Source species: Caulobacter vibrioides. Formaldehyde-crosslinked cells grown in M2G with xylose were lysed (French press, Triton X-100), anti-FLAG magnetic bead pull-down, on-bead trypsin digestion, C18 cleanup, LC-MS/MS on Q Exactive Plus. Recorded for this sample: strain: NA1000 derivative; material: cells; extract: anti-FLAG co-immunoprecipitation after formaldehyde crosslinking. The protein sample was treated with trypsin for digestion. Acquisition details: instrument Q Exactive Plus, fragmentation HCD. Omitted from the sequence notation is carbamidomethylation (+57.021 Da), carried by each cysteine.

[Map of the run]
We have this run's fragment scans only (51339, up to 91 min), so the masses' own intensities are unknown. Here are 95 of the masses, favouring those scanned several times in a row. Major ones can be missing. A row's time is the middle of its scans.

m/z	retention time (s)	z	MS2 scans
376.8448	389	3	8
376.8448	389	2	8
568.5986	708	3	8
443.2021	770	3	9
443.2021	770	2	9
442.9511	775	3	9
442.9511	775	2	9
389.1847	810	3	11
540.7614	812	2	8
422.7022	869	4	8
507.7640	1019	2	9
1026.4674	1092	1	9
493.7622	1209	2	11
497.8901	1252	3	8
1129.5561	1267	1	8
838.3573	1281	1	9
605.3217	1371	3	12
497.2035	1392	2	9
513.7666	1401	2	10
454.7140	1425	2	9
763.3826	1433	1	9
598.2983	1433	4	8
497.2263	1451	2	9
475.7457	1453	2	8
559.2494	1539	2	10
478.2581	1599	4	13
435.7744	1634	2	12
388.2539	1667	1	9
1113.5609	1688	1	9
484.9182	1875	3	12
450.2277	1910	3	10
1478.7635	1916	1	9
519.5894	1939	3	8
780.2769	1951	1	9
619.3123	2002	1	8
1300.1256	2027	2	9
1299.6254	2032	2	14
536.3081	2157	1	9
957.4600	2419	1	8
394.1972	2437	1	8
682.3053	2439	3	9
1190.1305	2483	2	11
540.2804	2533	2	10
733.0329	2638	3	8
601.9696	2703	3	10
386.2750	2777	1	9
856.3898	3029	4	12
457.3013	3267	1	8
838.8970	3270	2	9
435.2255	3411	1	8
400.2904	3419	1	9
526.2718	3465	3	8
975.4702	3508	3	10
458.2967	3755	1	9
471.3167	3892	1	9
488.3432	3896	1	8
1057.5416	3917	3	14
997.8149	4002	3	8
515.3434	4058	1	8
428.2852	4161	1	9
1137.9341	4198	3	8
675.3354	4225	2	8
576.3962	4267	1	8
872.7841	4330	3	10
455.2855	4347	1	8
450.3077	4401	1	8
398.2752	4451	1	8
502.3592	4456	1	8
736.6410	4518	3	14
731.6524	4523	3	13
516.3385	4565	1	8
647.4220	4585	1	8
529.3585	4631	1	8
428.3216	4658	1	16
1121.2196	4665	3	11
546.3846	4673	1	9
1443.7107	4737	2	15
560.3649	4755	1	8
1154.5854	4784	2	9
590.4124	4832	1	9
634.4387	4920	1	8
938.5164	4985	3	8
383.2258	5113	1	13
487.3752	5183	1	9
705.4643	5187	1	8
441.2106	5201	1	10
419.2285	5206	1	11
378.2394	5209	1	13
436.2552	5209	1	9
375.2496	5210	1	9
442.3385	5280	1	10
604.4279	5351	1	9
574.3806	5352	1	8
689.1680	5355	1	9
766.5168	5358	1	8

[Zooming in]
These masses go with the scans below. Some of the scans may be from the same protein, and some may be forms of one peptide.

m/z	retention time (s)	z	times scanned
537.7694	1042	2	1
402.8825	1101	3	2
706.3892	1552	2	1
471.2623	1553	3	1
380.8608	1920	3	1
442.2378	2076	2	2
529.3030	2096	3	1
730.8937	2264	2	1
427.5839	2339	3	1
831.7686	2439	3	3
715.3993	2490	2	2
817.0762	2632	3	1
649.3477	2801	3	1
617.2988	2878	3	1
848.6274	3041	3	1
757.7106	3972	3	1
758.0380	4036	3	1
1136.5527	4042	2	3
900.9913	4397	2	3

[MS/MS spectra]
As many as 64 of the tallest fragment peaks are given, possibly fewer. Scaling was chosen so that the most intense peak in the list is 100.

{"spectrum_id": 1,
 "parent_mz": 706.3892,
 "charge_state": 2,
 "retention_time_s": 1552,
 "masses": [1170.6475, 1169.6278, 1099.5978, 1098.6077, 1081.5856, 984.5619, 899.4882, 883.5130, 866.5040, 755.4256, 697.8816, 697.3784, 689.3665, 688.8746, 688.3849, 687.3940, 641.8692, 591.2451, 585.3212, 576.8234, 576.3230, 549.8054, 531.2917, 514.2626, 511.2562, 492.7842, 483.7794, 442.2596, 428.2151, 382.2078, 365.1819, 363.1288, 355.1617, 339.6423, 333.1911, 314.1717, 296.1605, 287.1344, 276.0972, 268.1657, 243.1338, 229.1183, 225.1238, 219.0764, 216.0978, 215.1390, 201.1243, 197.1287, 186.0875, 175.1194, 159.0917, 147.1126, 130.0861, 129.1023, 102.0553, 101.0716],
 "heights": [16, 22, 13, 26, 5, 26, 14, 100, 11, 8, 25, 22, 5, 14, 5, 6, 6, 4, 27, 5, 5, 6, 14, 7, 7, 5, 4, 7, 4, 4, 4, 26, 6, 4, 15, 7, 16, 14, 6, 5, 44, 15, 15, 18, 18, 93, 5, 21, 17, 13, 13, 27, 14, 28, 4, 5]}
Peptide matches:
1) ELANTPVRPTWK	confident
Fragment ions:
- 147.1126: y1
- 333.1911: y2
- 531.2917: y4
- 687.3940: y5
- 883.5130: y7
- 442.2596: y7++
- 984.5619: y8
- 492.7842: y8++
- 1098.6077: y9
- 549.8054: y9++
- 1169.6278: y10
- 585.3212: y10++
- 641.8692: y11++
- 243.1338: b2
- 314.1717: b3
- 428.2151: b4
- 129.1023: y1-H2O
- 130.0861: y1-NH3
- 514.2626: y4-NH3
- 483.7794: y8-H2O++
- 1081.5856: y9-NH3
- 576.3230: y10-H2O++
- 225.1238: b2-H2O
- 296.1605: b3-H2O
- 511.2562: b5-H2O
- 102.0553: a1
- 215.1390: a2
- 697.3784: precursor-H2O++
- 697.8816: precursor-NH3++
- 186.0875: AN internal
- 197.1287: PV internal
- 216.0978: NT internal
- 287.1344: ANT internal
- 159.0917: W immonium
- 576.8234: y10-H2O++ iso1

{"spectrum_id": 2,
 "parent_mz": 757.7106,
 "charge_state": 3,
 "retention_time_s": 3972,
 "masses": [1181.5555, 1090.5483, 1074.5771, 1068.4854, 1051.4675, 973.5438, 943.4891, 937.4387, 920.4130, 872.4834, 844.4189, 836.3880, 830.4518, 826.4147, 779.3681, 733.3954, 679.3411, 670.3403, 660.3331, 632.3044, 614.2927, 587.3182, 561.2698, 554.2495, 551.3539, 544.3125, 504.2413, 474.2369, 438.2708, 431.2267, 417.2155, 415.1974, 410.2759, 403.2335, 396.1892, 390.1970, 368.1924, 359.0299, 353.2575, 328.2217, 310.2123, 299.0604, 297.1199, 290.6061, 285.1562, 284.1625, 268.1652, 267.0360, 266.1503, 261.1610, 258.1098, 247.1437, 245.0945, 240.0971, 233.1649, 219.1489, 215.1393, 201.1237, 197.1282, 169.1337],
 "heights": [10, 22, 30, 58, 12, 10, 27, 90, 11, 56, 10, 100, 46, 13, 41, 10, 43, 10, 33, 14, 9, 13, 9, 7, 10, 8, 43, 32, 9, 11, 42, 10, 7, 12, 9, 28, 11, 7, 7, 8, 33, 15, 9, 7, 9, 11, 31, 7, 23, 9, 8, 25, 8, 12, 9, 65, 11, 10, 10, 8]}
Peptide matches:
1) FVEQGVPSVFLMTGFQNGGEK	confident
Fragment ions:
- 390.1970: y4
- 632.3044: y6
- 779.3681: y7
- 836.3880: y8
- 937.4387: y9
- 1068.4854: y10
- 1181.5555: y11
- 247.1437: b2
- 504.2413: b4
- 561.2698: b5
- 660.3331: b6
- 844.4189: b8
- 943.4891: b9
- 1090.5483: b10
- 614.2927: y6-H2O
- 920.4130: y9-NH3
- 826.4147: b8-H2O
- 219.1489: a2
- 169.1337: VP-CO internal
- 197.1282: VP internal
- 233.1649: FL-CO internal
- 240.0971: EQ-H2O internal
- 258.1098: EQ internal
- 261.1610: FL internal
- 266.1503: VPS-H2O internal
- 284.1625: VPS internal
- 285.1562: QGV internal
- 431.2267: PSVF internal
- 544.3125: PSVFL internal

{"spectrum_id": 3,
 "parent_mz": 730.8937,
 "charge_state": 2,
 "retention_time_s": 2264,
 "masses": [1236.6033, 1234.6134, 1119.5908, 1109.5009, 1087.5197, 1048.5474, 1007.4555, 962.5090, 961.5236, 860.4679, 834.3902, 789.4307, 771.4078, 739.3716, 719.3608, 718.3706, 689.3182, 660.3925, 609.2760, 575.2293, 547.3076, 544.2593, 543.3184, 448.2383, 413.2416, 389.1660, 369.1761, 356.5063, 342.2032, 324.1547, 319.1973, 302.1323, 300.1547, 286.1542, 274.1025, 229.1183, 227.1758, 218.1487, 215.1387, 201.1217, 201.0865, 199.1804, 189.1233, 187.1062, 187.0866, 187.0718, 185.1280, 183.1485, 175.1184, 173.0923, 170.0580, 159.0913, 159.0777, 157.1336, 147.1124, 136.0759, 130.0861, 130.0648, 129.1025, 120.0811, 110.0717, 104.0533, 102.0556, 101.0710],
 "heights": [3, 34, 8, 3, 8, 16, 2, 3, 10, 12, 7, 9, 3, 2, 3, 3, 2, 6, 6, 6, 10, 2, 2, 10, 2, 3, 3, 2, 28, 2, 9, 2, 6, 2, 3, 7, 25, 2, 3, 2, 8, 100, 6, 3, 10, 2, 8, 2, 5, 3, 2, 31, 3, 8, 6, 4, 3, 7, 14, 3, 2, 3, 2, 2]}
Peptide matches: unidentified

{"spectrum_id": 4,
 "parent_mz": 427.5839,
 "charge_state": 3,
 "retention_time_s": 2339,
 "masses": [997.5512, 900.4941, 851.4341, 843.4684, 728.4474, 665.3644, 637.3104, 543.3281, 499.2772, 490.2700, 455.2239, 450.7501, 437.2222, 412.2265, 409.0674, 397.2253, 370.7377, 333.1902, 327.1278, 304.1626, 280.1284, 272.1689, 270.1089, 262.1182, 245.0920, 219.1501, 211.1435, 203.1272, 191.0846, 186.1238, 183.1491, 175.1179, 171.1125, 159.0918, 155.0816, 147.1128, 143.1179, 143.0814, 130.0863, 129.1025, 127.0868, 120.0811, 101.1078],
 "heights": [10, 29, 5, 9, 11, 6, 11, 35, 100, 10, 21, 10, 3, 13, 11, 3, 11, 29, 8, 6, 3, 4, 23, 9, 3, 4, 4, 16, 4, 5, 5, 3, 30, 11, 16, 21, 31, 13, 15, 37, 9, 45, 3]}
Peptide matches:
1) LGLPGDGKPIWK	confident
Fragment ions:
- 147.1128: y1
- 333.1902: y2
- 543.3281: y4
- 272.1689: y4++
- 728.4474: y6
- 843.4684: y7
- 900.4941: y8
- 450.7501: y8++
- 997.5512: y9
- 499.2772: y9++
- 171.1125: b2
- 129.1025: y1-H2O
- 130.0863: y1-NH3
- 490.2700: y9-H2O++
- 143.1179: a2
- 127.0868: PG-CO internal
- 155.0816: PG internal
- 183.1491: LP-CO internal
- 186.1238: GK internal
- 211.1435: LP internal
- 270.1089: PGD internal
- 327.1278: PGDG internal
- 397.2253: PIW internal
- 455.2239: PGDGK internal
- 101.1078: K immonium
- 159.0918: W immonium

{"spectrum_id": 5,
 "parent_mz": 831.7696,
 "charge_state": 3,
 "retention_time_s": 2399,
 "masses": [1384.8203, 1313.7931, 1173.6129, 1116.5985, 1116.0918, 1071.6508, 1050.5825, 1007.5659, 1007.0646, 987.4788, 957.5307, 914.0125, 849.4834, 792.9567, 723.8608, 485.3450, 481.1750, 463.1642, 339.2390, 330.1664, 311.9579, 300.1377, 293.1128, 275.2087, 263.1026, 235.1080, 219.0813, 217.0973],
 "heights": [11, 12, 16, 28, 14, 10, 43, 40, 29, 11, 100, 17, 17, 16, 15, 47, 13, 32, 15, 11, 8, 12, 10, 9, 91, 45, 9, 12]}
Peptide matches: unknown

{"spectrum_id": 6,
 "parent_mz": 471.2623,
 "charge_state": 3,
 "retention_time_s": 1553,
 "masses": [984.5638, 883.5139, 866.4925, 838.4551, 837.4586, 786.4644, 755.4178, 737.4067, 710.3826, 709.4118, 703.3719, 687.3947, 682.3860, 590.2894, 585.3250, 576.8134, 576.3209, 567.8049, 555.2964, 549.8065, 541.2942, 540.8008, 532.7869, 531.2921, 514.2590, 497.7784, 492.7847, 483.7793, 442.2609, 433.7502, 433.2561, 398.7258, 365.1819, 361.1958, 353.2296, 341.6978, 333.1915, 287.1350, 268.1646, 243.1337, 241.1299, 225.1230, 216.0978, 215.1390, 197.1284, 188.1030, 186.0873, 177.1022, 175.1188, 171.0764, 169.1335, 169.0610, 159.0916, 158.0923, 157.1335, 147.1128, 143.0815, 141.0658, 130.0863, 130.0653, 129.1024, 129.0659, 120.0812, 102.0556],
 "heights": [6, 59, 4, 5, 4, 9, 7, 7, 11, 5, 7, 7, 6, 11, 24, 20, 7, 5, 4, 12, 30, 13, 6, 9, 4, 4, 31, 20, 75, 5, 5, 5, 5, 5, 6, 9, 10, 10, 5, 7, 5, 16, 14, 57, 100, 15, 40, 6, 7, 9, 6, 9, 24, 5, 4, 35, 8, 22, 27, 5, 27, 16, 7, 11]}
Same neutral mass as scan 1, at another charge and at about the same time. The peaks in common include scan 1's y4, y5, y7, y7++, y8, y8++, y9++ and y10++.
Peptide matches:
1) ELANTPVRPTWK	confident
Fragment ions:
- 147.1128: y1
- 333.1915: y2
- 531.2921: y4
- 687.3947: y5
- 786.4644: y6
- 883.5139: y7
- 442.2609: y7++
- 984.5638: y8
- 492.7847: y8++
- 549.8065: y9++
- 585.3250: y10++
- 243.1337: b2
- 129.1024: y1-H2O
- 130.0863: y1-NH3
- 866.4925: y7-NH3
- 433.2561: y7-H2O++
- 433.7502: y7-NH3++
- 483.7793: y8-H2O++
- 540.8008: y9-H2O++
- 541.2942: y9-NH3++
- 576.3209: y10-H2O++
- 576.8134: y10-NH3++
- 225.1230: b2-H2O
- 102.0556: a1
- 215.1390: a2
- 158.0923: AN-CO internal
- 169.1335: PV-CO internal
- 186.0873: AN internal
- 188.1030: NT-CO internal
- 197.1284: PV internal
- 216.0978: NT internal
- 287.1350: ANT internal
- 353.2296: PVR internal
- 737.4067: PVRPTW internal
- 159.0916: W immonium
Apparently also in the isolation window: LERDPVITQADR, charge 3, m/z 471.59; its peaks: y1 175.1188, b4 514.2590, y5 590.2894, y6 703.3719, b6 710.3826

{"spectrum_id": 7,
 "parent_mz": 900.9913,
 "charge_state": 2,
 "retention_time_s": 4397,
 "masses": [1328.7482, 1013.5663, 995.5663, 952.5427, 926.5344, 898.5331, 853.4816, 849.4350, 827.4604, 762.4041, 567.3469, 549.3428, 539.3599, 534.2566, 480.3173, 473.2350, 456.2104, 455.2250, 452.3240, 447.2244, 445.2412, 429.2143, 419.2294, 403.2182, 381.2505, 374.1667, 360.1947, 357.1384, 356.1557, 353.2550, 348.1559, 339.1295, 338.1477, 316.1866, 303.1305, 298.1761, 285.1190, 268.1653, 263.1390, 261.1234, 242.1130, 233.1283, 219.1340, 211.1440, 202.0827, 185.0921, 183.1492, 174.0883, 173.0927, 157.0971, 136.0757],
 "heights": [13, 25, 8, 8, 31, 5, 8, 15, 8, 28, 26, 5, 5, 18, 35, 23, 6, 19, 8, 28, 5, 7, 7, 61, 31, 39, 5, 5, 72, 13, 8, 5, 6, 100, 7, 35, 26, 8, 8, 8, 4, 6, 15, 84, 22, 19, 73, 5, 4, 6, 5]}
Peptide matches:
1) NSTAVPLGLVSPYVSPLS	confident
Fragment ions:
- 219.1340: y2
- 316.1866: y3
- 403.2182: y4
- 762.4041: y7
- 849.4350: y8
- 1328.7482: y13
- 202.0827: b2
- 303.1305: b3
- 374.1667: b4
- 473.2350: b5
- 853.4816: b9
- 952.5427: b10
- 298.1761: y3-H2O
- 285.1190: b3-H2O
- 356.1557: b4-H2O
- 357.1384: b4-NH3
- 455.2250: b5-H2O
- 456.2104: b5-NH3
- 174.0883: a2
- 445.2412: a5
- 157.0971: SP-CO internal
- 173.0927: TA internal
- 183.1492: PL-CO internal
- 185.0921: SP internal
- 211.1440: PL internal
- 233.1283: PY-CO internal
- 261.1234: PY internal
- 263.1390: YV internal
- 268.1653: AVP internal
- 348.1559: SPY internal
- 360.1947: PYV internal
- 381.2505: AVPL internal
- 447.2244: VSPY internal
- 480.3173: PLGLV internal
- 567.3469: PLGLVS internal
- 136.0757: Y immonium

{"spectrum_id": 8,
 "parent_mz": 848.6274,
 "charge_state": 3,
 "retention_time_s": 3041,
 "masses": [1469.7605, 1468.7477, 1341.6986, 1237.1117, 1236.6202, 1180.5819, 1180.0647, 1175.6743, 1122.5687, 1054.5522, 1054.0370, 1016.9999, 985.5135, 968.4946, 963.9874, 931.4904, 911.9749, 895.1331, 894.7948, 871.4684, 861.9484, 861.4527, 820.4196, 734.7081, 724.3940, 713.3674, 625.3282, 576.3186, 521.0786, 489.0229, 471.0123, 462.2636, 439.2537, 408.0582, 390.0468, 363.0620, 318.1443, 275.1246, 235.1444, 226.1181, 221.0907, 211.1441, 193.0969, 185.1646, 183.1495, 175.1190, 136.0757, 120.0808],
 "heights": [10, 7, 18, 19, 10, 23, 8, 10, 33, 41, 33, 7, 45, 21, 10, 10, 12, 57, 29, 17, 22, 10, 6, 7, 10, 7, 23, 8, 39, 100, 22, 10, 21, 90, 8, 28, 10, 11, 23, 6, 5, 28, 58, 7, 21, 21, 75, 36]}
Peptide matches: unidentified

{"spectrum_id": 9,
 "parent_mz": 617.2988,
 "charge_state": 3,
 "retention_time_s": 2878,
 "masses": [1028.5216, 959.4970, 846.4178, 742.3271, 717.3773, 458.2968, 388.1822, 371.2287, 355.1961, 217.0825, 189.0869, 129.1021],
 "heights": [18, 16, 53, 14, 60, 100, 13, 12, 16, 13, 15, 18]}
Peptide matches:
1) SESSNVVGMIEGSDPTLK	probable
Fragment ions:
- 458.2968: y4
- 717.3773: y7
- 846.4178: y8
- 959.4970: y9
- 217.0825: b2
- 129.1021: y1-H2O
- 742.3271: b8-H2O
- 189.0869: a2
- 388.1822: SSNV internal

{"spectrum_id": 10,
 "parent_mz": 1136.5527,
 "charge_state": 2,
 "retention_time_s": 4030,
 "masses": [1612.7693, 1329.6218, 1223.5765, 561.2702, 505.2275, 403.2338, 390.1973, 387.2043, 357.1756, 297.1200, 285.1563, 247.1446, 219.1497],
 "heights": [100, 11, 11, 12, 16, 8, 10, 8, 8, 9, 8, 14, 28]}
Against scan 2, the neutral mass is about 0.98 Da heavier. Shared peaks include that scan's b2, b5 and y4.
Peptide matches:
1) FVEQGVPSVFLMTGFQN[+0.9840]GGEK	probable
Fragment ions:
- 390.1973: y4
- 505.2275: y5
- 1329.6218: y12
- 1612.7693: y15
- 247.1446: b2
- 561.2702: b5
- 219.1497: a2
- 285.1563: QGV internal
- 357.1756: VEQ internal

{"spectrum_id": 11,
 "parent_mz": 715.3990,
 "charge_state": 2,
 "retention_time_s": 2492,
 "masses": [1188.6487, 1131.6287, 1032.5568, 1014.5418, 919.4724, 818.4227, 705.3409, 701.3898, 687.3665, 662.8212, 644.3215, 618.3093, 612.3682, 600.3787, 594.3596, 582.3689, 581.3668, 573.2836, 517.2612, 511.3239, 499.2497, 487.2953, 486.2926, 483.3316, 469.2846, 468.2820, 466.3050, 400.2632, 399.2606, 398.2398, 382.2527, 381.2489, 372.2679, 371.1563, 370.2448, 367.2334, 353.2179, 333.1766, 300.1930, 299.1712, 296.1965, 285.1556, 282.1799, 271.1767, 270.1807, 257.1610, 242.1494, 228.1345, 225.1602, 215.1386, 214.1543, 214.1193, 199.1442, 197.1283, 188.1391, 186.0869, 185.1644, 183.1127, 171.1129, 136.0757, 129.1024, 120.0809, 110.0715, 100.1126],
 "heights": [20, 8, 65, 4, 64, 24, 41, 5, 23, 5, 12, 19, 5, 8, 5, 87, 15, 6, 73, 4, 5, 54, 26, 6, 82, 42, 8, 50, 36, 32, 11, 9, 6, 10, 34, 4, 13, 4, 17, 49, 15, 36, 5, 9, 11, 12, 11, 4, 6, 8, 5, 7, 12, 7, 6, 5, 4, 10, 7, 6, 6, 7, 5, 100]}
Peptide matches:
1) GAIGVITLSTPSGEK	confident
Fragment ions:
- 333.1766: y3
- 517.2612: y5
- 618.3093: y6
- 705.3409: y7
- 818.4227: y8
- 919.4724: y9
- 1032.5568: y10
- 1131.6287: y11
- 1188.6487: y12
- 242.1494: b3
- 299.1712: b4
- 398.2398: b5
- 511.3239: b6
- 612.3682: b7
- 129.1024: y1-H2O
- 499.2497: y5-H2O
- 1014.5418: y10-H2O
- 594.3596: b7-H2O
- 214.1543: a3
- 271.1767: a4
- 370.2448: a5
- 483.3316: a6
- 270.1807: IGV internal
- 371.1563: PSGE internal

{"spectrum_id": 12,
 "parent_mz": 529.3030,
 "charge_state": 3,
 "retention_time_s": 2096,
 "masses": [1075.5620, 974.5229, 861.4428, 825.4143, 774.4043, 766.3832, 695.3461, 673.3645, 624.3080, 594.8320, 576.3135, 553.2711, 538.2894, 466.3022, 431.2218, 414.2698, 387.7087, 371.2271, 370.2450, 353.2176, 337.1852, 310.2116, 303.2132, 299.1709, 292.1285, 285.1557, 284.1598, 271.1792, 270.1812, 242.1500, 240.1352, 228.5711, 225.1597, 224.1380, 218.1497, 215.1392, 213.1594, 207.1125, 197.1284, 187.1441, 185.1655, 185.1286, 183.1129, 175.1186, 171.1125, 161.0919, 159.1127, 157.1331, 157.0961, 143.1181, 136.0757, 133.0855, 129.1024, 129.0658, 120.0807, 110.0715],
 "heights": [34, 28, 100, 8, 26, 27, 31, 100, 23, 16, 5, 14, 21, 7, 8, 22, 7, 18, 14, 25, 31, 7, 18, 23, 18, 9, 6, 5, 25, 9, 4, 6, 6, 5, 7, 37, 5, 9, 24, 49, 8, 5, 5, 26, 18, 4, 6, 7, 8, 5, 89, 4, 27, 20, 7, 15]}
Against scan 11, this peptide measures about 156.10 Da heavier. Shared peaks include scan 11's b3 and b4. Shifted by that mass: scan 11's y5 to 673.3645 (y6 here), y6 to 774.4043 (y7 here), y7 to 861.4428 (y8 here), y8 to 974.5229 (y9 here), y9 to 1075.5620 (y10 here).
Peptide matches:
1) GAIGVITLSTPSGEKR	confident
Fragment ions:
- 175.1186: y1
- 303.2132: y2
- 576.3135: y5
- 673.3645: y6
- 337.1852: y6++
- 774.4043: y7
- 387.7087: y7++
- 861.4428: y8
- 431.2218: y8++
- 974.5229: y9
- 1075.5620: y10
- 538.2894: y10++
- 594.8320: y11++
- 129.0658: b2
- 242.1500: b3
- 299.1709: b4
- 224.1380: b3-H2O
- 129.1024: GV-CO internal
- 143.1181: IG-CO internal
- 157.0961: GV internal
- 157.1331: AI-CO internal
- 171.1125: IG internal
- 185.1286: AI internal
- 185.1655: VI-CO internal
- 187.1441: IT-CO internal
- 197.1284: IT-H2O internal
- 213.1594: VI internal
- 215.1392: IT internal
- 270.1812: IGV internal
- 371.2271: GVIT internal

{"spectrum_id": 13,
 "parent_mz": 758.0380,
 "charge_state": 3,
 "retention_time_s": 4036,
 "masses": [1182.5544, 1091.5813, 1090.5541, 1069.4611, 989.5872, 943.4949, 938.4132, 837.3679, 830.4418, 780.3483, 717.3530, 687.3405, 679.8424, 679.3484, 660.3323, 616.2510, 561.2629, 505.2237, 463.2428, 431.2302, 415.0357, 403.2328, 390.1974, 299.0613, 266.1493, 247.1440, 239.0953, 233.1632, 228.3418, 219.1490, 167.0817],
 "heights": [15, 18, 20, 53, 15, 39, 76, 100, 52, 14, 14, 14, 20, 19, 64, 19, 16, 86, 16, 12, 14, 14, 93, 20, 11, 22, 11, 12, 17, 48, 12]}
Same neutral mass as scan 10, at another charge and at about the same time. Shared peaks include that scan's b2, b5, y4 and y5.
Peptide matches:
1) FVEQGVPSVFLMTGFQN[+0.9840]GGEK	confident
Fragment ions:
- 390.1974: y4
- 505.2237: y5
- 780.3483: y7
- 837.3679: y8
- 938.4132: y9
- 1069.4611: y10
- 1182.5544: y11
- 247.1440: b2
- 561.2629: b5
- 660.3323: b6
- 943.4949: b9
- 1090.5541: b10
- 616.2510: y6-NH3
- 219.1490: a2
- 431.2302: PSVF internal

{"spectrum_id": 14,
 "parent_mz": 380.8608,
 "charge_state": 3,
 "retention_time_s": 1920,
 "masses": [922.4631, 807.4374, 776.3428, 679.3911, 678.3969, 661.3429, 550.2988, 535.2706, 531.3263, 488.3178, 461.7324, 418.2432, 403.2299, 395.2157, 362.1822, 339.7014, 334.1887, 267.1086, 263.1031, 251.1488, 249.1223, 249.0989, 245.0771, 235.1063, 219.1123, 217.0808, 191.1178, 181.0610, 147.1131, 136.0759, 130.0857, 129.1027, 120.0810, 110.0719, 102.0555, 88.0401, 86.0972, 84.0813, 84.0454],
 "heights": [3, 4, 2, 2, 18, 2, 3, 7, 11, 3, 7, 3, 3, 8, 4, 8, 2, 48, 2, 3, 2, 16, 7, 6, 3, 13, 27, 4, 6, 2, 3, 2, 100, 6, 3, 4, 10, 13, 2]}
Peptide matches:
1) AFDEFLRDK	confident
Fragment ions:
- 147.1131: y1
- 418.2432: y3
- 531.3263: y4
- 678.3969: y5
- 339.7014: y5++
- 807.4374: y6
- 922.4631: y7
- 461.7324: y7++
- 535.2706: y8++
- 219.1123: b2
- 129.1027: y1-H2O
- 130.0857: y1-NH3
- 395.2157: y6-H2O++
- 191.1178: a2
- 217.0808: DE-CO internal
- 235.1063: FD-CO internal
- 245.0771: DE internal
- 263.1031: FD internal
- 84.0454: E-H2O immonium
- 84.0813: K-NH3 immonium
- 86.0972: L/I immonium
- 88.0401: D immonium
- 102.0555: E immonium
- 120.0810: F immonium

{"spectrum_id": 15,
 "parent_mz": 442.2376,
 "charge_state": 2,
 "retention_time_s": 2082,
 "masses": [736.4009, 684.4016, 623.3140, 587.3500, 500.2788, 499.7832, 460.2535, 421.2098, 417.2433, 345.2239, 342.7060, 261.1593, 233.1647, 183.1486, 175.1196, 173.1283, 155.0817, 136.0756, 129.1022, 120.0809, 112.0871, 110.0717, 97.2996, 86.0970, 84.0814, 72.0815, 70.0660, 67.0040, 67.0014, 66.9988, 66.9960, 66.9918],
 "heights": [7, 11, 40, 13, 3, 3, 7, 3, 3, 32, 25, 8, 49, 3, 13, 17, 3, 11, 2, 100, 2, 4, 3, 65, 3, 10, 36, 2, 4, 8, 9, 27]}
Peptide matches:
1) IFYDVAR	probable
Fragment ions:
- 175.1196: y1
- 345.2239: y3
- 460.2535: y4
- 623.3140: y5
- 261.1593: b2
- 233.1647: a2
- 72.0815: V immonium
- 86.0970: L/I immonium
- 112.0871: R-NH3 immonium
- 120.0809: F immonium
- 136.0756: Y immonium

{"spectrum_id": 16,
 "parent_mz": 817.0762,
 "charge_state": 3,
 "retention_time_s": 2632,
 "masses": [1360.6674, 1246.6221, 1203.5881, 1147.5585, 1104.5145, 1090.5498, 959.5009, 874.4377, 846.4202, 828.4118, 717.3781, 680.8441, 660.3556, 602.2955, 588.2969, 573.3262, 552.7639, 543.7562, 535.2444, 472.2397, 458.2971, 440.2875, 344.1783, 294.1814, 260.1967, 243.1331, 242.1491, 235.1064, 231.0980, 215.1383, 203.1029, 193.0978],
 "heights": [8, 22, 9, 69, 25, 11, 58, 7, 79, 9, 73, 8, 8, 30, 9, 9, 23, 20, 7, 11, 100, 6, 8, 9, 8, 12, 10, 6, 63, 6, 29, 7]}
Against scan 9, this peptide measures about 599.33 Da heavier. Shared peaks include scan 9's y4, y7, y8 and y9.
Peptide matches:
1) TEIQKSESSNVVGMIEGSDPTLK	confident
Fragment ions:
- 260.1967: y2
- 458.2971: y4
- 573.3262: y5
- 660.3556: y6
- 717.3781: y7
- 846.4202: y8
- 959.5009: y9
- 1090.5498: y10
- 1147.5585: y11
- 1246.6221: y12
- 231.0980: b2
- 344.1783: b3
- 472.2397: b4
- 1104.5145: b10
- 552.7639: b10++
- 1203.5881: b11
- 602.2955: b11++
- 440.2875: y4-H2O
- 828.4118: y8-H2O
- 543.7562: b10-H2O++
- 203.1029: a2
- 215.1383: TL internal
- 242.1491: IQ internal
- 243.1331: EI internal

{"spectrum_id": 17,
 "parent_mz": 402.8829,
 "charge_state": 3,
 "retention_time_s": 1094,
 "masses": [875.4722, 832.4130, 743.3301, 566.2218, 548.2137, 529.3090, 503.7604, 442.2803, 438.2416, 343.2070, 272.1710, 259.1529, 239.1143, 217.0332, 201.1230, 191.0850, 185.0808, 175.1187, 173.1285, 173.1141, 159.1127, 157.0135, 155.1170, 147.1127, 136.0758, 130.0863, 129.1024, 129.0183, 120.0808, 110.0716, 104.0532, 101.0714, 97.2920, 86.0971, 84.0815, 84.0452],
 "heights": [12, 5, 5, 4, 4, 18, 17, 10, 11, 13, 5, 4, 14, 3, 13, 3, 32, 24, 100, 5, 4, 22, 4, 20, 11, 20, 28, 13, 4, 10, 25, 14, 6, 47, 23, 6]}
Peptide matches:
1) TVMSMRPGTVK	likely
Fragment ions:
- 147.1127: y1
- 875.4722: y8
- 438.2416: y8++
- 503.7604: y9++
- 201.1230: b2
- 129.1024: y1-H2O
- 130.0863: y1-NH3
- 173.1285: a2
- 84.0815: K-NH3 immonium
- 104.0532: M immonium

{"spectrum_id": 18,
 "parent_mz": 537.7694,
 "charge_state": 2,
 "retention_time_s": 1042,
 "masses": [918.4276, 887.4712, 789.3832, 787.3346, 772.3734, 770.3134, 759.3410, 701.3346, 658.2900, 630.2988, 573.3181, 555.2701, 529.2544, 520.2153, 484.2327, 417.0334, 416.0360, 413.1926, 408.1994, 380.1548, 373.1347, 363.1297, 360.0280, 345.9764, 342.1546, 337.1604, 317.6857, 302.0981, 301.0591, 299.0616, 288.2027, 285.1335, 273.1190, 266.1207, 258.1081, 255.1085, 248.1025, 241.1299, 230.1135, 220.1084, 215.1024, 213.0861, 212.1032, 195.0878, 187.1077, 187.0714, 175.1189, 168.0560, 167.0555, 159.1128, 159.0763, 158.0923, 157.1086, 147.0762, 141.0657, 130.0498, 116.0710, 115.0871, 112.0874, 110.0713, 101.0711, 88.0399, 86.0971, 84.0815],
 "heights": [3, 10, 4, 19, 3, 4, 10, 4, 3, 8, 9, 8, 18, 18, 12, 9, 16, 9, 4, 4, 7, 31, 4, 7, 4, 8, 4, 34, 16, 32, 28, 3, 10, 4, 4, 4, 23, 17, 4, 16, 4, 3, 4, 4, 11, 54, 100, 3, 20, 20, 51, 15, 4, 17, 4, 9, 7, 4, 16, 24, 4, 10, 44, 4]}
Peptide matches:
1) REWGEEIR	confident
Fragment ions:
- 175.1189: y1
- 288.2027: y2
- 789.3832: y6
- 918.4276: y7
- 529.2544: b4
- 658.2900: b5
- 787.3346: b6
- 157.1086: y1-H2O
- 158.0923: y1-NH3
- 772.3734: y6-NH3
- 770.3134: b6-NH3
- 630.2988: a5
- 759.3410: a6
- 86.0971: L/I immonium
- 112.0874: R-NH3 immonium

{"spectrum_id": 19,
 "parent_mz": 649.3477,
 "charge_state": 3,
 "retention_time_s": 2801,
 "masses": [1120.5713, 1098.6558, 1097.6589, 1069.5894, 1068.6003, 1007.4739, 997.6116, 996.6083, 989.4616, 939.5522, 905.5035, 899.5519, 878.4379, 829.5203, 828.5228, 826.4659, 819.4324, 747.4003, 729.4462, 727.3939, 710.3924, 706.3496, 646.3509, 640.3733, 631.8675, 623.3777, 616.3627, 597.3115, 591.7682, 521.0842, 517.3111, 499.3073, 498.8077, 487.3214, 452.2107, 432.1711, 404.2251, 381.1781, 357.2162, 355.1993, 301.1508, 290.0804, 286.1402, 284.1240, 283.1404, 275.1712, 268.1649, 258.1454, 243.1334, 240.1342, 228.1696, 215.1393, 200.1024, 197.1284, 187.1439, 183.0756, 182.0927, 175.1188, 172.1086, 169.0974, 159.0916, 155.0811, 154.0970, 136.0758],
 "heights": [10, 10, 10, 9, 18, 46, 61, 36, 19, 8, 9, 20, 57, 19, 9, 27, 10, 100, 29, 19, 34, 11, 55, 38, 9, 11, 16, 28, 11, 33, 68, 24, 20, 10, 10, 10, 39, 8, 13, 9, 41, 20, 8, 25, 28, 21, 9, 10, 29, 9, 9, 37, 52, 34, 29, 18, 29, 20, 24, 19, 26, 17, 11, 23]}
Peptide matches:
1) VKEPVSSVLEMTEIQTR	confident
Fragment ions:
- 175.1188: y1
- 404.2251: y3
- 517.3111: y4
- 646.3509: y5
- 747.4003: y6
- 878.4379: y7
- 1007.4739: y8
- 1120.5713: y9
- 228.1696: b2
- 357.2162: b3
- 640.3733: b6
- 727.3939: b7
- 826.4659: b8
- 939.5522: b9
- 1068.6003: b10
- 499.3073: y4-H2O
- 989.4616: y8-H2O
- 268.1649: b5-H2O++
- 355.1993: b7-H2O++
- 706.3496: b13-H2O++

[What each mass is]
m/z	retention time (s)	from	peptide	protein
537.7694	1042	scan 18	REWGEEIR	3-polyprenyl-4-hydroxybenzoate decarboxylase (A0A0H3C3A6)
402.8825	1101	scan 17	TVMSMRPGTVK (uncertain)	3-polyprenyl-4-hydroxybenzoate decarboxylase (A0A0H3C3A6), if the peptide is right
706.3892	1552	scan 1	ELANTPVRPTWK	Aminopeptidase (A0A0H3CBT6)
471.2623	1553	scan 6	ELANTPVRPTWK	Aminopeptidase (A0A0H3CBT6)
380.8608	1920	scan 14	AFDEFLRDK	Lrp-family transcriptional regulator (A0A0H3CCW8)
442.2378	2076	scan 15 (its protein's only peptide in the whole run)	IFYDVAR	iolC (rests on one peptide)
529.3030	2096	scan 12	GAIGVITLSTPSGEKR	Aminopeptidase (A0A0H3CBT6)
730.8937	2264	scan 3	unlabelled	-
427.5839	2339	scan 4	LGLPGDGKPIWK	3-polyprenyl-4-hydroxybenzoate decarboxylase (A0A0H3C3A6)
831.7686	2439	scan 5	unlabelled	-
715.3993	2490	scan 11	GAIGVITLSTPSGEK	Aminopeptidase (A0A0H3CBT6)
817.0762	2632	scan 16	TEIQKSESSNVVGMIEGSDPTLK	Aminopeptidase (A0A0H3CBT6)
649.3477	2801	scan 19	VKEPVSSVLEMTEIQTR	3-polyprenyl-4-hydroxybenzoate decarboxylase (A0A0H3C3A6)
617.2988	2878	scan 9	SESSNVVGMIEGSDPTLK	Aminopeptidase (A0A0H3CBT6)
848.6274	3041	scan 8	unlabelled	-
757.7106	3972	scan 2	FVEQGVPSVFLMTGFQNGGEK	Aminopeptidase (A0A0H3CBT6)
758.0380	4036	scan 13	FVEQGVPSVFLMTGFQN[+0.9840]GGEK	Aminopeptidase (A0A0H3CBT6)
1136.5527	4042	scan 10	FVEQGVPSVFLMTGFQN[+0.9840]GGEK	Aminopeptidase (A0A0H3CBT6)
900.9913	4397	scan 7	NSTAVPLGLVSPYVSPLS	Lrp-family transcriptional regulator (A0A0H3CCW8)

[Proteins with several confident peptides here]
- Scans 1, 2, 6, 9, 10, 11, 12, 13 and 16: 6 peptides of Aminopeptidase (CCNA_02933, A0A0H3CBT6). These scans cover residues 214-229, 311-333, 482-502 and 541-552 of its 571 residues.
- Scans 4, 18 and 19: 3 peptides of 3-polyprenyl-4-hydroxybenzoate decarboxylase (CCNA_00315, A0A0H3C3A6). These scans cover residues 22-38, 475-482 and 498-509 of its 509 residues. Scan 17 may belong here too.
- Scans 7 and 14: 2 peptides of Lrp-family transcriptional regulator (CCNA_03281, A0A0H3CCW8). These scans cover residues 119-127 and 148-165 of its 165 residues.